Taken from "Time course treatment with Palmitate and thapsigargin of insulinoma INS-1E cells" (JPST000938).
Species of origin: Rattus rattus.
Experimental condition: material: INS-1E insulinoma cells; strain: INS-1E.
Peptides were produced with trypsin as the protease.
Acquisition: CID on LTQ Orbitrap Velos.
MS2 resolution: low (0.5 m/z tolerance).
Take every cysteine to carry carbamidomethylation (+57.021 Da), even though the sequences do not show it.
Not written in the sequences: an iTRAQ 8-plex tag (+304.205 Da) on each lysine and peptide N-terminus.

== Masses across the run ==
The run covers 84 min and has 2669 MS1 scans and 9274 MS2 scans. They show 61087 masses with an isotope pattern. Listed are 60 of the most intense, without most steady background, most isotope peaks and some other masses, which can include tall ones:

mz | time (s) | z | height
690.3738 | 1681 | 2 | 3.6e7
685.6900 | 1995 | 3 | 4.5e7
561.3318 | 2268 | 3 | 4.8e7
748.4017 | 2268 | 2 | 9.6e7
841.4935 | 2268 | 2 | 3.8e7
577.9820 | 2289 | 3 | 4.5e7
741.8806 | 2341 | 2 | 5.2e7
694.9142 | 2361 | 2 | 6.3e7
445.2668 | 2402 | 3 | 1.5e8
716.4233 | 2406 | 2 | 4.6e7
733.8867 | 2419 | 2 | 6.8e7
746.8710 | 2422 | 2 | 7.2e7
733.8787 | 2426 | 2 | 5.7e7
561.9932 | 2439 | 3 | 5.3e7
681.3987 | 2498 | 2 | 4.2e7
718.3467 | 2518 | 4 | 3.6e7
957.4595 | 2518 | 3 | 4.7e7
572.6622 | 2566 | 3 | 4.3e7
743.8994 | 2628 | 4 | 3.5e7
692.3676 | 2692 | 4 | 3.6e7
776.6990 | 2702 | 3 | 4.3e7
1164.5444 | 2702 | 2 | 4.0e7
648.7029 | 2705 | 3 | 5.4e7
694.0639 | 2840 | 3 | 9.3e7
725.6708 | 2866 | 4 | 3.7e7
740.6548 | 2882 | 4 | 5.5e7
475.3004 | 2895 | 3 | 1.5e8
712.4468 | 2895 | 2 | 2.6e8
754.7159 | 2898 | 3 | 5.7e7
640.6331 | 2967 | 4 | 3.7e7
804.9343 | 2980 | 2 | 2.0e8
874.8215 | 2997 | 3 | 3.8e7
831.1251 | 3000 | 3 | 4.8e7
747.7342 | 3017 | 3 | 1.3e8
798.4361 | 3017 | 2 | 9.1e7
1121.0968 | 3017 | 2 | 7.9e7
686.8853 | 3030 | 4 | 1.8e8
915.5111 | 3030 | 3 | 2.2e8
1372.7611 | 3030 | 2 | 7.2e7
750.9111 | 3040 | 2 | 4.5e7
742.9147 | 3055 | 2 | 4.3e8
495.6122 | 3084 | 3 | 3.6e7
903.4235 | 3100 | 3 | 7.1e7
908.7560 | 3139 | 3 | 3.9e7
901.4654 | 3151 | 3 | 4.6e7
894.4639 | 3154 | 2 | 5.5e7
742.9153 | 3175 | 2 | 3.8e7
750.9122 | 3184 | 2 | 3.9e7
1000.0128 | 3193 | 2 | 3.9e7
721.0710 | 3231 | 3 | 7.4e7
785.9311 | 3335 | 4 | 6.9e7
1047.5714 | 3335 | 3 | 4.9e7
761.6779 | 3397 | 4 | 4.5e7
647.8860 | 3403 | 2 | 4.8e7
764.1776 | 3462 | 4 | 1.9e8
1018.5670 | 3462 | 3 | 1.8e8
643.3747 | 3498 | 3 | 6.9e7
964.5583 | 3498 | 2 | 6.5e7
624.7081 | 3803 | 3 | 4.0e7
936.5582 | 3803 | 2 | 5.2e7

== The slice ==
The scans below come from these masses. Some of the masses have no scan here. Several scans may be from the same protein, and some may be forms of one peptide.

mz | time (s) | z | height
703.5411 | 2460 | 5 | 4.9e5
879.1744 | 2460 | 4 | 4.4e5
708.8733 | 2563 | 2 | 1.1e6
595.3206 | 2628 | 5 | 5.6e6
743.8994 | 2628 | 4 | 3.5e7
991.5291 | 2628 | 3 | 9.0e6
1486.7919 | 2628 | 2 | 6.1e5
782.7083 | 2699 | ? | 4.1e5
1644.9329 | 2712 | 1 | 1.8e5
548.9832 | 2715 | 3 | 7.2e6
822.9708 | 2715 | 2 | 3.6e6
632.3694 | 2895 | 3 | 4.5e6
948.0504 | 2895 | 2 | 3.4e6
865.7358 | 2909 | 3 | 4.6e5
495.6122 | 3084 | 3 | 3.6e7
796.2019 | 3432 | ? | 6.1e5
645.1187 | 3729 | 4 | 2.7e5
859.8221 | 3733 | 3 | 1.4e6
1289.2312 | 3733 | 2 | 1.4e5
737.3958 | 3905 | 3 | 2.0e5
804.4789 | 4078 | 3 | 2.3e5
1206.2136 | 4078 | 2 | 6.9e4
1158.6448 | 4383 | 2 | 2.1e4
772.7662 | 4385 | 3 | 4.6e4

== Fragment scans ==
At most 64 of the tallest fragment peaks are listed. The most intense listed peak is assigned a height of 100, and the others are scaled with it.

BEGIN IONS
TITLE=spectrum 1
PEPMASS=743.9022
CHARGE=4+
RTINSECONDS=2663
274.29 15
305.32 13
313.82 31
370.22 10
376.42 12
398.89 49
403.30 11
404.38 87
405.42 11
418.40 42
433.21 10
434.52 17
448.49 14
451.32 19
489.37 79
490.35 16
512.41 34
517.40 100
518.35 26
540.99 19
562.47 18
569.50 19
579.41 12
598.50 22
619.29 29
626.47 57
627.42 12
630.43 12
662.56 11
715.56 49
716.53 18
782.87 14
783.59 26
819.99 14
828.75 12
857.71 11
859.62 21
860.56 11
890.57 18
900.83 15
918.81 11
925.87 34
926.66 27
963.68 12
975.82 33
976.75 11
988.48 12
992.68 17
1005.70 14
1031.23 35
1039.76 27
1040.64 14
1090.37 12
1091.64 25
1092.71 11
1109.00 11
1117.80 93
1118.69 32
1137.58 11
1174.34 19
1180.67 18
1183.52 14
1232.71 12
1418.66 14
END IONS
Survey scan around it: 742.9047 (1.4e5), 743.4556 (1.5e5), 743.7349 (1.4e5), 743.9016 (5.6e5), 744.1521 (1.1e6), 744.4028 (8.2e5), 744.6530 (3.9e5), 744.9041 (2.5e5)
Suggested sequence: LAHLGVQVKGEDEEDNNLEVR
Match confidence: firm, 99%
Protein: Dolichyl-diphosphooligosaccharide--protein glycosyltransferase subunit 1 (Rpn1, P07153, Rattus norvegicus)
Peak annotations:
ion	m/z
y2	274.29
b3²⁺	313.82
b5²⁺	398.89
y3	403.30
b1	418.40
b6²⁺	448.49
b2	489.37
b2 iso1	490.35
b7²⁺	512.41
a3	598.50
b3	626.47
b3 iso1	627.42
y5	630.43
b17³⁺	819.99
b18³⁺	857.71
y7	859.62
y7 iso1	860.56
b19³⁺	900.83
y13²⁺	925.87
y14²⁺	975.82
y8	988.48
b7-H2O	1005.70
y15²⁺	1039.76
y17²⁺ or y9	1117.80
y18²⁺	1174.34
y10	1232.71
y12	1418.66

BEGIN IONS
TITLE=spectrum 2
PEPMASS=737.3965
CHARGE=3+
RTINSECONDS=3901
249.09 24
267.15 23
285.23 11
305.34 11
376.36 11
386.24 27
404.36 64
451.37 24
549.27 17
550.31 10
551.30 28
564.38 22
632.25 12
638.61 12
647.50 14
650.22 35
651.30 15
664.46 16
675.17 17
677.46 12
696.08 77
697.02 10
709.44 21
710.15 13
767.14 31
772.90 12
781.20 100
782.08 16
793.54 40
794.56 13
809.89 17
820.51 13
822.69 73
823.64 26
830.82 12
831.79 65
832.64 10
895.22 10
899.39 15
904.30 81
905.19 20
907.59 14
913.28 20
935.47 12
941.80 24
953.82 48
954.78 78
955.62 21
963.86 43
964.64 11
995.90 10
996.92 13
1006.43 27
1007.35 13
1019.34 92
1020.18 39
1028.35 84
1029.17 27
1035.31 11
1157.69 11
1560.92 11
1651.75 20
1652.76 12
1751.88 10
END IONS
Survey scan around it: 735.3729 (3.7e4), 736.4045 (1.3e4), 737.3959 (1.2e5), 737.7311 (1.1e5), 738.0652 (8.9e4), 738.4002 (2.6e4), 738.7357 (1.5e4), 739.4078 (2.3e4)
Suggested sequence: VFLENVIRDAVTYTEH
Match confidence: firm, 99%
Protein: Histone H4 (H4c2, P62804, Rattus norvegicus)
Peak annotations:
ion	m/z
y2-H2O	267.15
y2	285.23
a1	376.36
y3	386.24
b1	404.36
y4	549.27
b2	551.30
y5-H2O	632.25
b8²⁺	638.61
y5	650.22
y5 iso1	651.30
b3	664.46
b9²⁺	696.08
y12²⁺	709.44
b11²⁺	781.20
b4	793.54
b4 iso1	794.56
y7	820.51
b12-H2O²⁺	822.69
y14²⁺	830.82
b12²⁺	831.79
y15²⁺	904.30
b5	907.59
b13²⁺	913.28
y8	935.47
b14-H2O²⁺	954.78
b14²⁺	963.86
b6	1006.43
b6 iso1	1007.35
b15-H2O²⁺	1019.34
b15²⁺	1028.35
b11	1560.92

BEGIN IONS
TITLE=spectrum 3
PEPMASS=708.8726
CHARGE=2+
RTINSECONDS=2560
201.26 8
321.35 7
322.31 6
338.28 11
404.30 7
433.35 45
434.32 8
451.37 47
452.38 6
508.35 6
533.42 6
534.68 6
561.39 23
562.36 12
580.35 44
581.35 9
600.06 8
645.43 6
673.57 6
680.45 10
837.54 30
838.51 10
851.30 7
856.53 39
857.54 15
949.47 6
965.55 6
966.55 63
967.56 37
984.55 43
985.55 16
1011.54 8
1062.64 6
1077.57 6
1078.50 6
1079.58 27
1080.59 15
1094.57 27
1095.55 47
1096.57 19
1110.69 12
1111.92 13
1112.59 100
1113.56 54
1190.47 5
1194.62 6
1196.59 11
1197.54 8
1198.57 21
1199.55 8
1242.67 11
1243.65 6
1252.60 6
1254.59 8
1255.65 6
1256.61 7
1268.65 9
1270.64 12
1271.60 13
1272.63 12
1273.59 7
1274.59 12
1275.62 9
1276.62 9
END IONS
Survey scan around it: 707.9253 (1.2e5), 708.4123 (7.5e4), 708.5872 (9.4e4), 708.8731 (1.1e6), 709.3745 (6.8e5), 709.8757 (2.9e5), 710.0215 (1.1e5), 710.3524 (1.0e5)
Suggested sequence: QQFEELYR
Match confidence: good, 85%
Close rivals: something unlisted - speculative, 15%
Protein: Nucleoporin NUP188 (Nup188, F1LRC6, Rattus norvegicus)
Peak annotations:
ion	m/z
y2-NH3	321.35
y2	338.28
b1	433.35
y3	451.37
y3 iso1	452.38
a2	533.42
b2	561.39
y4	580.35
y4 iso1	581.35
a3	680.45
b4	837.54
y6	856.53
y6 iso1	857.54
b5-NH3	949.47
b5	966.55
b5 iso1	967.56
y7	984.55
y7 iso1	985.55
b6-NH3	1062.64
b6	1079.58
b6 iso1	1080.59
b7	1242.67
b7 iso1	1243.65

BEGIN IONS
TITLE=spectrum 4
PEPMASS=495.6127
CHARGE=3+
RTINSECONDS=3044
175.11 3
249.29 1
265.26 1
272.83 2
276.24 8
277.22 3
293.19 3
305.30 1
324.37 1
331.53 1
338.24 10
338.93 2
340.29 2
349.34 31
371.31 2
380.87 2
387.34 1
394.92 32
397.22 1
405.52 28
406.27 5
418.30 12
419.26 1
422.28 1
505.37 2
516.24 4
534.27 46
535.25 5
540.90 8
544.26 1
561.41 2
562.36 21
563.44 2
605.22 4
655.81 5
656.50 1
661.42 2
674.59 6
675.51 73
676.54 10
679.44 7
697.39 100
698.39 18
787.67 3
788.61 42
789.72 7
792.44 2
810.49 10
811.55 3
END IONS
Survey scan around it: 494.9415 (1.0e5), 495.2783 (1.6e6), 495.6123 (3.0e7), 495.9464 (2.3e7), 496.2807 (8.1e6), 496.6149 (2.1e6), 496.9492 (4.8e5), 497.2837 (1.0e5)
Suggested sequence: ISGLIYEETR
Match confidence: firm, 99%
Protein: Histone H4 (H4c2, P62804, Rattus norvegicus)
Peak annotations:
ion	m/z
y1	175.11
y2	276.24
b4²⁺	338.24
y5-H2O²⁺	340.29
y5²⁺	349.34
b5²⁺	394.92
y6²⁺ or y3	405.52
b1	418.30
b1 iso1	419.26
y4-H2O	516.24
y4	534.27
y4 iso1	535.25
b7²⁺	540.90
b3	562.36
b3 iso1	563.44
b4	675.51
b4 iso1	676.54
y5-H2O	679.44
y5	697.39
y5 iso1	698.39
b5	788.61
b5 iso1	789.72
y6-H2O	792.44
y6	810.49
y6 iso1	811.55

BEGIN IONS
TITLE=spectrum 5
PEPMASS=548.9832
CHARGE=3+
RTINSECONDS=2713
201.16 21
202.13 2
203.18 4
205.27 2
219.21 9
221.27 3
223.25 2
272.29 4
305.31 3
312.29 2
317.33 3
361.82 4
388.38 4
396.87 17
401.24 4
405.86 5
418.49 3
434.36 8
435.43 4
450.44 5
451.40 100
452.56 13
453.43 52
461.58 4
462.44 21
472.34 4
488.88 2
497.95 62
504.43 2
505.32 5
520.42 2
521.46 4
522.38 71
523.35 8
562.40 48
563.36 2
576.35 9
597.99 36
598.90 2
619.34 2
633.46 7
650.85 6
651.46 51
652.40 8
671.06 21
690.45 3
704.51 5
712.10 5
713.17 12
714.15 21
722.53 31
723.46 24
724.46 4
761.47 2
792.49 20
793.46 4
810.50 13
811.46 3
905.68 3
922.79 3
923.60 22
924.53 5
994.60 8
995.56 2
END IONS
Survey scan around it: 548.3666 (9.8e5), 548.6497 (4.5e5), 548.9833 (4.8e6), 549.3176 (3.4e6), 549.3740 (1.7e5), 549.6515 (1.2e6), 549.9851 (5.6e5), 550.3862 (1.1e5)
Suggested sequence: EAAFSLAEAK
Match confidence: firm, 99%
Protein: V-type proton ATPase subunit D (Atp6v1d, A0A8I6A161, Rattus norvegicus)
Peak annotations:
ion	m/z
y4²⁺	361.82
b5-H2O²⁺	396.87
b5²⁺	405.86
y5²⁺	418.49
y1	451.40
y1 iso1	452.56
b6²⁺	462.44
b7-H2O²⁺	488.88
b7²⁺	497.95
y2-H2O	504.43
b2	505.32
y2	522.38
y2 iso1	523.35
b8²⁺	562.40
b3	576.35
b9²⁺	597.99
y3-H2O	633.46
y3	651.46
y3 iso1	652.40
y4-H2O	704.51
y4	722.53
b5-H2O	792.49
b5-H2O iso1	793.46
b5	810.50
b5 iso1	811.46
b6	923.60
b6 iso1	924.53
b7	994.60
b7 iso1	995.56

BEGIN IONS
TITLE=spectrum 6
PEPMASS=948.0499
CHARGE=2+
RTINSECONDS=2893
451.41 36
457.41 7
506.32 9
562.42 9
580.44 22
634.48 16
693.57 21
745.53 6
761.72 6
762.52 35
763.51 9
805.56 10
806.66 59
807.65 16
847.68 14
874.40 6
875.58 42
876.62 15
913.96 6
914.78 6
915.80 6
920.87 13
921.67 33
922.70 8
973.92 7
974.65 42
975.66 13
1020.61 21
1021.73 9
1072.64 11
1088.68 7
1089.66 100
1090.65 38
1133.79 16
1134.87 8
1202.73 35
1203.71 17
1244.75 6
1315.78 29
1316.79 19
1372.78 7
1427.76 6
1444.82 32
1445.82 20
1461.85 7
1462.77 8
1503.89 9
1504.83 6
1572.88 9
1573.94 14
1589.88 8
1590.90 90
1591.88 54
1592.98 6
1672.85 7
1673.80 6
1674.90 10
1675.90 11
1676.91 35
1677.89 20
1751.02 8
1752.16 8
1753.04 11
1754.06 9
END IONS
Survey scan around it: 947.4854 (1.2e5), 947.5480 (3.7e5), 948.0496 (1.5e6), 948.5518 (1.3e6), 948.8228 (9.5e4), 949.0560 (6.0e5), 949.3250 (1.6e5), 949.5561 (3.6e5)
Suggested sequence: SNQQLVDIIEK
Match confidence: firm, 99%
Protein: Proteasome activator complex subunit 3 (Psme3, F7EVD4, Rattus norvegicus)
Peak annotations:
ion	m/z
y1	451.41
b2	506.32
y2-H2O	562.42
y2	580.44
b3	634.48
y3	693.57
b4-NH3	745.53
b4	762.52
b4 iso1	763.51
y4	806.66
y4 iso1	807.65
b5	875.58
b5 iso1	876.62
y5	921.67
y5 iso1	922.70
b6	974.65
b6 iso1	975.66
y6	1020.61
y6 iso1	1021.73
b7-NH3	1072.64
b7	1089.66
b7 iso1	1090.65
y7	1133.79
y7 iso1	1134.87
b8	1202.73
b8 iso1	1203.71
y8-NH3	1244.75
b9	1315.78
b9 iso1	1316.79
b10-NH3	1427.76
b10	1444.82
b10 iso1	1445.82
y10	1503.89
y10 iso1	1504.83

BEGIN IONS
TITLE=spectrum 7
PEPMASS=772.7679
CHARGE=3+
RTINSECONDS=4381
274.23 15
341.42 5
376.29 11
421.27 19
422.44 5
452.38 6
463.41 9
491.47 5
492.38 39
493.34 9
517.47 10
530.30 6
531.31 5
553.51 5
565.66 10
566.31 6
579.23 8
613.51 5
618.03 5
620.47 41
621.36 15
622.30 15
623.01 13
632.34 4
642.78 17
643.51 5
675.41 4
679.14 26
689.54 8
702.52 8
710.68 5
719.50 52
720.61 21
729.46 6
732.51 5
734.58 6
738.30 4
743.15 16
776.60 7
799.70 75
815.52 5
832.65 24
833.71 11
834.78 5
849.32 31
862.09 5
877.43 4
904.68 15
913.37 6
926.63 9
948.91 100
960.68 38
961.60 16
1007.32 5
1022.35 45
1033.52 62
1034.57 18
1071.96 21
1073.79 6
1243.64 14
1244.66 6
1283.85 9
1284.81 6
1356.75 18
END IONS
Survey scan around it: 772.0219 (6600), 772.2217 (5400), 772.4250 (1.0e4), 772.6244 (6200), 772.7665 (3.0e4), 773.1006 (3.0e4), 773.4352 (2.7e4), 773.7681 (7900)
Suggested sequence: ASPESQEPLIQLVQAFVR
Match confidence: firm, 99%
Protein: Nucleoporin NUP188 (Nup188, F1LRC6, Rattus norvegicus)
Peak annotations:
ion	m/z
y2	274.23
b1	376.29
y3	421.27
y3 iso1	422.44
b2	463.41
y4	492.38
y4 iso1	493.34
b7²⁺	517.47
b9-H2O²⁺	613.51
y5	620.47
y5 iso1	621.36
b9²⁺	622.30
y11²⁺	642.78
b10²⁺	679.14
b4	689.54
y6-NH3	702.52
y6	719.50
y6 iso1	720.61
b11²⁺	743.15
b5	776.60
b12²⁺	799.70
y7-NH3	815.52
y7	832.65
y7 iso1	833.71
b13²⁺	849.32
b6	904.68
b14²⁺	913.37
b15²⁺	948.91
y8	960.68
y8 iso1	961.60
b16²⁺	1022.35
b7	1033.52
b7 iso1	1034.57
b17²⁺	1071.96
y9	1073.79
b9	1243.64
b9 iso1	1244.66
y11	1283.85
y11 iso1	1284.81
b10	1356.75

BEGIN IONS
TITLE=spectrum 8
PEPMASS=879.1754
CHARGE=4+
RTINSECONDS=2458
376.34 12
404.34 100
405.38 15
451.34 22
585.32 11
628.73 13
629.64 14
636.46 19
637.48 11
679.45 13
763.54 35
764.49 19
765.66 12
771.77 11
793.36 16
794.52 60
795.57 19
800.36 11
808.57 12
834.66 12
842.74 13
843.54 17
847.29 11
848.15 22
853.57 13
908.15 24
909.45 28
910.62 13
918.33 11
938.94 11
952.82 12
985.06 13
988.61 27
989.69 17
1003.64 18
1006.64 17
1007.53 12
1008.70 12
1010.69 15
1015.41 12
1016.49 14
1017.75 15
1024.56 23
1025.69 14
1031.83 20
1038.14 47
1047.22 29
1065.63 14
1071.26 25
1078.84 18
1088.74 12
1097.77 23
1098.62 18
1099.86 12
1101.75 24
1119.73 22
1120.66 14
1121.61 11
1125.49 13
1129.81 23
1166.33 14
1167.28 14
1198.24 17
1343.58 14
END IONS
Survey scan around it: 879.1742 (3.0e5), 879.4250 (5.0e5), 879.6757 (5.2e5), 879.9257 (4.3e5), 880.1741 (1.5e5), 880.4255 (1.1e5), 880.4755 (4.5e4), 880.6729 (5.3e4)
Suggested sequence: VPFDAATLHTSTAM(ox)AAQHGM(ox)DDDGTGQK
Match confidence: firm, 99%
Protein: Gelsolin (Gsn, Q68FP1, Rattus norvegicus)
Peak annotations:
ion	m/z
a1	376.34
b1	404.34
b1 iso1	405.38
y1	451.34
y3	636.46
b10²⁺	679.45
b4	763.54
b4 iso1	764.49
y5	794.52
y5 iso1	795.57
b5	834.66
y6	909.45
y6 iso1	910.62
y16²⁺	985.06
b7-H2O	988.61
b7-H2O iso1	989.69
b7	1006.64
b17²⁺	1017.75
y7	1024.56
y7 iso1	1025.69
b8	1119.73
b8 iso1	1120.66
y19²⁺	1129.81
y20²⁺	1198.24
y10	1343.58

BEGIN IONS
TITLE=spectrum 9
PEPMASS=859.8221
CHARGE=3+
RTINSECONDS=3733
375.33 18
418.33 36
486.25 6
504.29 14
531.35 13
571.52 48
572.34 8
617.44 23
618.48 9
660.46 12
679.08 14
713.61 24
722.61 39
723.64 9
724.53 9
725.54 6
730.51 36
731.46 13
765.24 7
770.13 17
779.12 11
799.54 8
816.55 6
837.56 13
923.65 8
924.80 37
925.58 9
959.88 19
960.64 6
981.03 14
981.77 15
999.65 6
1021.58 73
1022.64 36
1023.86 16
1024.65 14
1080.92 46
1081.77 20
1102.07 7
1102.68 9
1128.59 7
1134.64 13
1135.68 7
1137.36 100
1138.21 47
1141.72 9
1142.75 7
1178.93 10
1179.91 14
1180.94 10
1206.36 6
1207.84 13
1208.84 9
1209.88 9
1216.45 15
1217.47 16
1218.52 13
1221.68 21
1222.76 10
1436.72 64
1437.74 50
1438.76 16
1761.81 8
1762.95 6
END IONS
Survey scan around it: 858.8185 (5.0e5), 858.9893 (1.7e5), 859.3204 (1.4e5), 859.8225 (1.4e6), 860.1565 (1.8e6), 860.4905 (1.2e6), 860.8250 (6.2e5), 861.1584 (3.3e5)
Suggested sequence: LLERPLDSQSIYQLIEISR
Match confidence: firm, 99%
Protein: Secretogranin-2 (Scg2, P10362, Rattus norvegicus)
Peak annotations:
ion	m/z
y3	375.33
b1	418.33
y4-H2O	486.25
y4	504.29
b2	531.35
b7²⁺	571.52
y5	617.44
y5 iso1	618.48
b3	660.46
b9²⁺	679.08
b10-H2O²⁺	713.61
b10²⁺	722.61
y6	730.51
y6 iso1	731.46
b11-H2O²⁺	770.13
b11²⁺	779.12
b4-NH3	799.54
b4	816.55
b13²⁺	924.80
y16²⁺	959.88
b14²⁺	981.03
y8	1021.58
y8 iso1	1022.64
y18²⁺	1080.92
b16²⁺	1102.07
y9	1134.64
y9 iso1	1135.68
b7	1141.72
b7 iso1	1142.75
y10	1221.68
y10 iso1	1222.76
y12	1436.72
y12 iso1	1437.74

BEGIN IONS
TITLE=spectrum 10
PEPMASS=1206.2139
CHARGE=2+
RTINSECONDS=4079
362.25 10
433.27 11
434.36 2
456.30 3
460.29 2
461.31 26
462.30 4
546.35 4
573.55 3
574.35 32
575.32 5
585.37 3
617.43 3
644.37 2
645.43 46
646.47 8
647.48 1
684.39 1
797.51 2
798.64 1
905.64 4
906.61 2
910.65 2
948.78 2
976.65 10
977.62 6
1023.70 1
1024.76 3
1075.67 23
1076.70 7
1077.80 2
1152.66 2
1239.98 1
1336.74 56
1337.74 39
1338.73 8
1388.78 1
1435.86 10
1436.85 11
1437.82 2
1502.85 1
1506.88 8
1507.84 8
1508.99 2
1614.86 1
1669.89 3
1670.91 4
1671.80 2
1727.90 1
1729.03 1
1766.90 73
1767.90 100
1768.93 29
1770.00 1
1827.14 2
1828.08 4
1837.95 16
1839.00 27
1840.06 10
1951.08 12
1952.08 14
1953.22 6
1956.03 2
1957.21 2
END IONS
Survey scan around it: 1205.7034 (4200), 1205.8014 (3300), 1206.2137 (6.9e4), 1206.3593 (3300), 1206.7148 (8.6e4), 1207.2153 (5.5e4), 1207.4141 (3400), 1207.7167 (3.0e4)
Suggested sequence: GVLAPYAVPSELLLVEAIPR
Match confidence: firm, 99%
Protein: Acyl-CoA synthetase family member 3 (Acsf3, D3ZUX7, Rattus norvegicus)
Peak annotations:
ion	m/z
b1	362.25
a2	433.27
y4	456.30
b2	461.31
b2 iso1	462.30
a3	546.35
b3	574.35
b3 iso1	575.32
y5	585.37
a4	617.43
b4	645.43
b4 iso1	646.47
y6	684.39
y7	797.51
y7 iso1	798.64
b6	905.64
b6 iso1	906.61
y8	910.65
b7	976.65
b7 iso1	977.62
y9	1023.70
b8	1075.67
b8 iso1	1076.70
y12	1336.74
y12 iso1	1337.74
b11	1388.78
y13	1435.86
y14	1506.88
y14 iso1	1507.84
y15	1669.89
y16	1766.90
y16 iso1	1767.90
b15	1827.14
y17	1837.95
y18	1951.08
y18 iso1	1952.08
b16	1956.03
b16 iso1	1957.21

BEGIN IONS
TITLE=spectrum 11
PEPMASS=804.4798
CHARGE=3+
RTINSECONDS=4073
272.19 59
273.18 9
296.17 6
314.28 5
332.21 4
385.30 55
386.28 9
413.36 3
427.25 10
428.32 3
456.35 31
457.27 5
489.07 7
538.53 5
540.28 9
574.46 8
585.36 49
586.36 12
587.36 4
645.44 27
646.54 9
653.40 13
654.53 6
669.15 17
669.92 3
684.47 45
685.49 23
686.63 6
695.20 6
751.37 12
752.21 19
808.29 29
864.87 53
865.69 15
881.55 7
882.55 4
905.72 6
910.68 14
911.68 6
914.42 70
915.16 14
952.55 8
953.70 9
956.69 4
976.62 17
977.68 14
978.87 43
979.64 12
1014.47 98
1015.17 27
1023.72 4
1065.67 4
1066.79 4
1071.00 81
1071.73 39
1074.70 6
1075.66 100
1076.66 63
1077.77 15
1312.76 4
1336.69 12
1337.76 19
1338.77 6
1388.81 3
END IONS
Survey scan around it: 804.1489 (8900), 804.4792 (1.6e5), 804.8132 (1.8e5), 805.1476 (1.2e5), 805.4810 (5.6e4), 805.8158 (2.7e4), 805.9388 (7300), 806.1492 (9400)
Same neutral mass as scan 10, in a different charge state and at about the same time. Recurring here: scan 10's b8, b11, y4, y5, y6, y8, y9 and y12.
Suggested sequence: GVLAPYAVPSELLLVEAIPR
Match confidence: firm, 99%
Protein: Acyl-CoA synthetase family member 3 (Acsf3, D3ZUX7, Rattus norvegicus)
Peak annotations:
ion	m/z
y2	272.19
y3	385.30
y3 iso1	386.28
y4	456.35
y4 iso1	457.27
b3	574.46
y5	585.36
y5 iso1	586.36
b4	645.44
b4 iso1	646.54
y12²⁺	669.15
y6	684.47
y6 iso1	685.49
b11²⁺	695.20
b12²⁺	751.37
b13²⁺	808.29
b14²⁺	864.87
y8	910.68
y8 iso1	911.68
b15²⁺	914.42
b7	976.62
b16²⁺	978.87
b17²⁺	1014.47
y9	1023.72
b18²⁺	1071.00
b8	1075.66
b8 iso1	1076.66
y12	1336.69
b11	1388.81

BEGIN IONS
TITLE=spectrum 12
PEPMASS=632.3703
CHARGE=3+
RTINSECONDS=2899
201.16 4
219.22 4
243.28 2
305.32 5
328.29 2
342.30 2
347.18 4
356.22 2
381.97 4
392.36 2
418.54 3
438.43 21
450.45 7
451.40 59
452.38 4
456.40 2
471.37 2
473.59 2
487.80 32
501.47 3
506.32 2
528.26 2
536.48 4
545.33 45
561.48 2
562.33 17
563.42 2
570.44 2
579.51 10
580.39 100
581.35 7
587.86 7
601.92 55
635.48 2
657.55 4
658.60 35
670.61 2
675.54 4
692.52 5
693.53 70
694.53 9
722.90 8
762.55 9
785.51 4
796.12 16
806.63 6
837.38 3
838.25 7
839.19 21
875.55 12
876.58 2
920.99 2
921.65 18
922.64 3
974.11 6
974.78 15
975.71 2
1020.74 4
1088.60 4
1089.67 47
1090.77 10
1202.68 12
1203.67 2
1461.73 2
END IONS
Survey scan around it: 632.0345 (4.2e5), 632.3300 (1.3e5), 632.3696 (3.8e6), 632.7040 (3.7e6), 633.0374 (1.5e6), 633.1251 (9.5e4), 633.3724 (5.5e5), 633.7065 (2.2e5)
Same neutral mass as scan 6, at another charge and at about the same time. Shared peaks include scan 6's b7, b8, y1, y2, y3, y4, y5 and y6.
Suggested sequence: SNQQLVDIIEK
Match confidence: firm, 99%
Protein: Proteasome activator complex subunit 3 (Psme3, F7EVD4, Rattus norvegicus)
Peak annotations:
ion	m/z
b1	392.36
b5²⁺	438.43
y1	451.40
b6²⁺	487.80
b2	506.32
b7-H2O²⁺	536.48
b7²⁺	545.33
y2-H2O	562.33
y2	580.39
y2 iso1	581.35
b8²⁺	601.92
b9²⁺	658.60
y3-H2O	675.54
y3	693.53
y3 iso1	694.53
b10²⁺	722.90
b4	762.55
y4	806.63
b5	875.55
b5 iso1	876.58
y5	921.65
y5 iso1	922.64
b6	974.78
b6 iso1	975.71
y6	1020.74
b7	1089.67
b7 iso1	1090.77
b8	1202.68
b8 iso1	1203.67

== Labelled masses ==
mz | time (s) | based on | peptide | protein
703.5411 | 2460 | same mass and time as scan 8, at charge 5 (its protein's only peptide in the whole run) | VPFDAATLHTSTAM(ox)AAQHGM(ox)DDDGTGQK | Gsn (rests on one peptide)
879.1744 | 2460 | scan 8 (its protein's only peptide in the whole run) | VPFDAATLHTSTAM(ox)AAQHGM(ox)DDDGTGQK | Gsn (rests on one peptide)
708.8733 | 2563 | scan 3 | QQFEELYR | Nup188
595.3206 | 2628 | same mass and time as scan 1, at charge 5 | LAHLGVQVKGEDEEDNNLEVR | Rpn1
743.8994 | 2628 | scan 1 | LAHLGVQVKGEDEEDNNLEVR | Rpn1
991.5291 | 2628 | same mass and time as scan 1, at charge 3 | LAHLGVQVKGEDEEDNNLEVR | Rpn1
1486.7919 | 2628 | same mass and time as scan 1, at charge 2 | LAHLGVQVKGEDEEDNNLEVR | Rpn1
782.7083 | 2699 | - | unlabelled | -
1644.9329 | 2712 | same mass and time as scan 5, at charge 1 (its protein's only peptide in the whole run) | EAAFSLAEAK | Atp6v1d (rests on one peptide)
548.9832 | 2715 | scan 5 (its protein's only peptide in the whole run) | EAAFSLAEAK | Atp6v1d (rests on one peptide)
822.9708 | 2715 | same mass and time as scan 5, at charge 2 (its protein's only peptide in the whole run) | EAAFSLAEAK | Atp6v1d (rests on one peptide)
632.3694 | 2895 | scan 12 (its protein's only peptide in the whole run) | SNQQLVDIIEK | Psme3 (rests on one peptide)
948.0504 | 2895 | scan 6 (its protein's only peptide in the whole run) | SNQQLVDIIEK | Psme3 (rests on one peptide)
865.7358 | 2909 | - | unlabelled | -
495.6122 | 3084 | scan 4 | ISGLIYEETR | H4c2
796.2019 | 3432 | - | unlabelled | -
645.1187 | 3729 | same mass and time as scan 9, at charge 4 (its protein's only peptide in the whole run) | LLERPLDSQSIYQLIEISR | Scg2 (rests on one peptide)
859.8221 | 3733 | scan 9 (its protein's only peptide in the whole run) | LLERPLDSQSIYQLIEISR | Scg2 (rests on one peptide)
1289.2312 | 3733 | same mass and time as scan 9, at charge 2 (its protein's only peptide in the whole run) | LLERPLDSQSIYQLIEISR | Scg2 (rests on one peptide)
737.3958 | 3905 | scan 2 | VFLENVIRDAVTYTEH | H4c2
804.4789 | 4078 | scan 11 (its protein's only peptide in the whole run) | GVLAPYAVPSELLLVEAIPR | Acsf3 (rests on one peptide)
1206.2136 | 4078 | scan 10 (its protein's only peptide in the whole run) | GVLAPYAVPSELLLVEAIPR | Acsf3 (rests on one peptide)
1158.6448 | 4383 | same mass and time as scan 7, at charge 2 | ASPESQEPLIQLVQAFVR | Nup188
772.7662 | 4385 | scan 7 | ASPESQEPLIQLVQAFVR | Nup188

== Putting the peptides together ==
- Scans 2 and 4: 2 peptides of Histone H4 (H4c2, P62804, Rattus norvegicus). These scans cover residues 47-56 and 61-76 of its 103 residues.
- Scans 3 and 7: 2 peptides of Nucleoporin NUP188 (Nup188, F1LRC6, Rattus norvegicus). These scans cover residues 175-182 and 1733-1750 of its 1754 residues.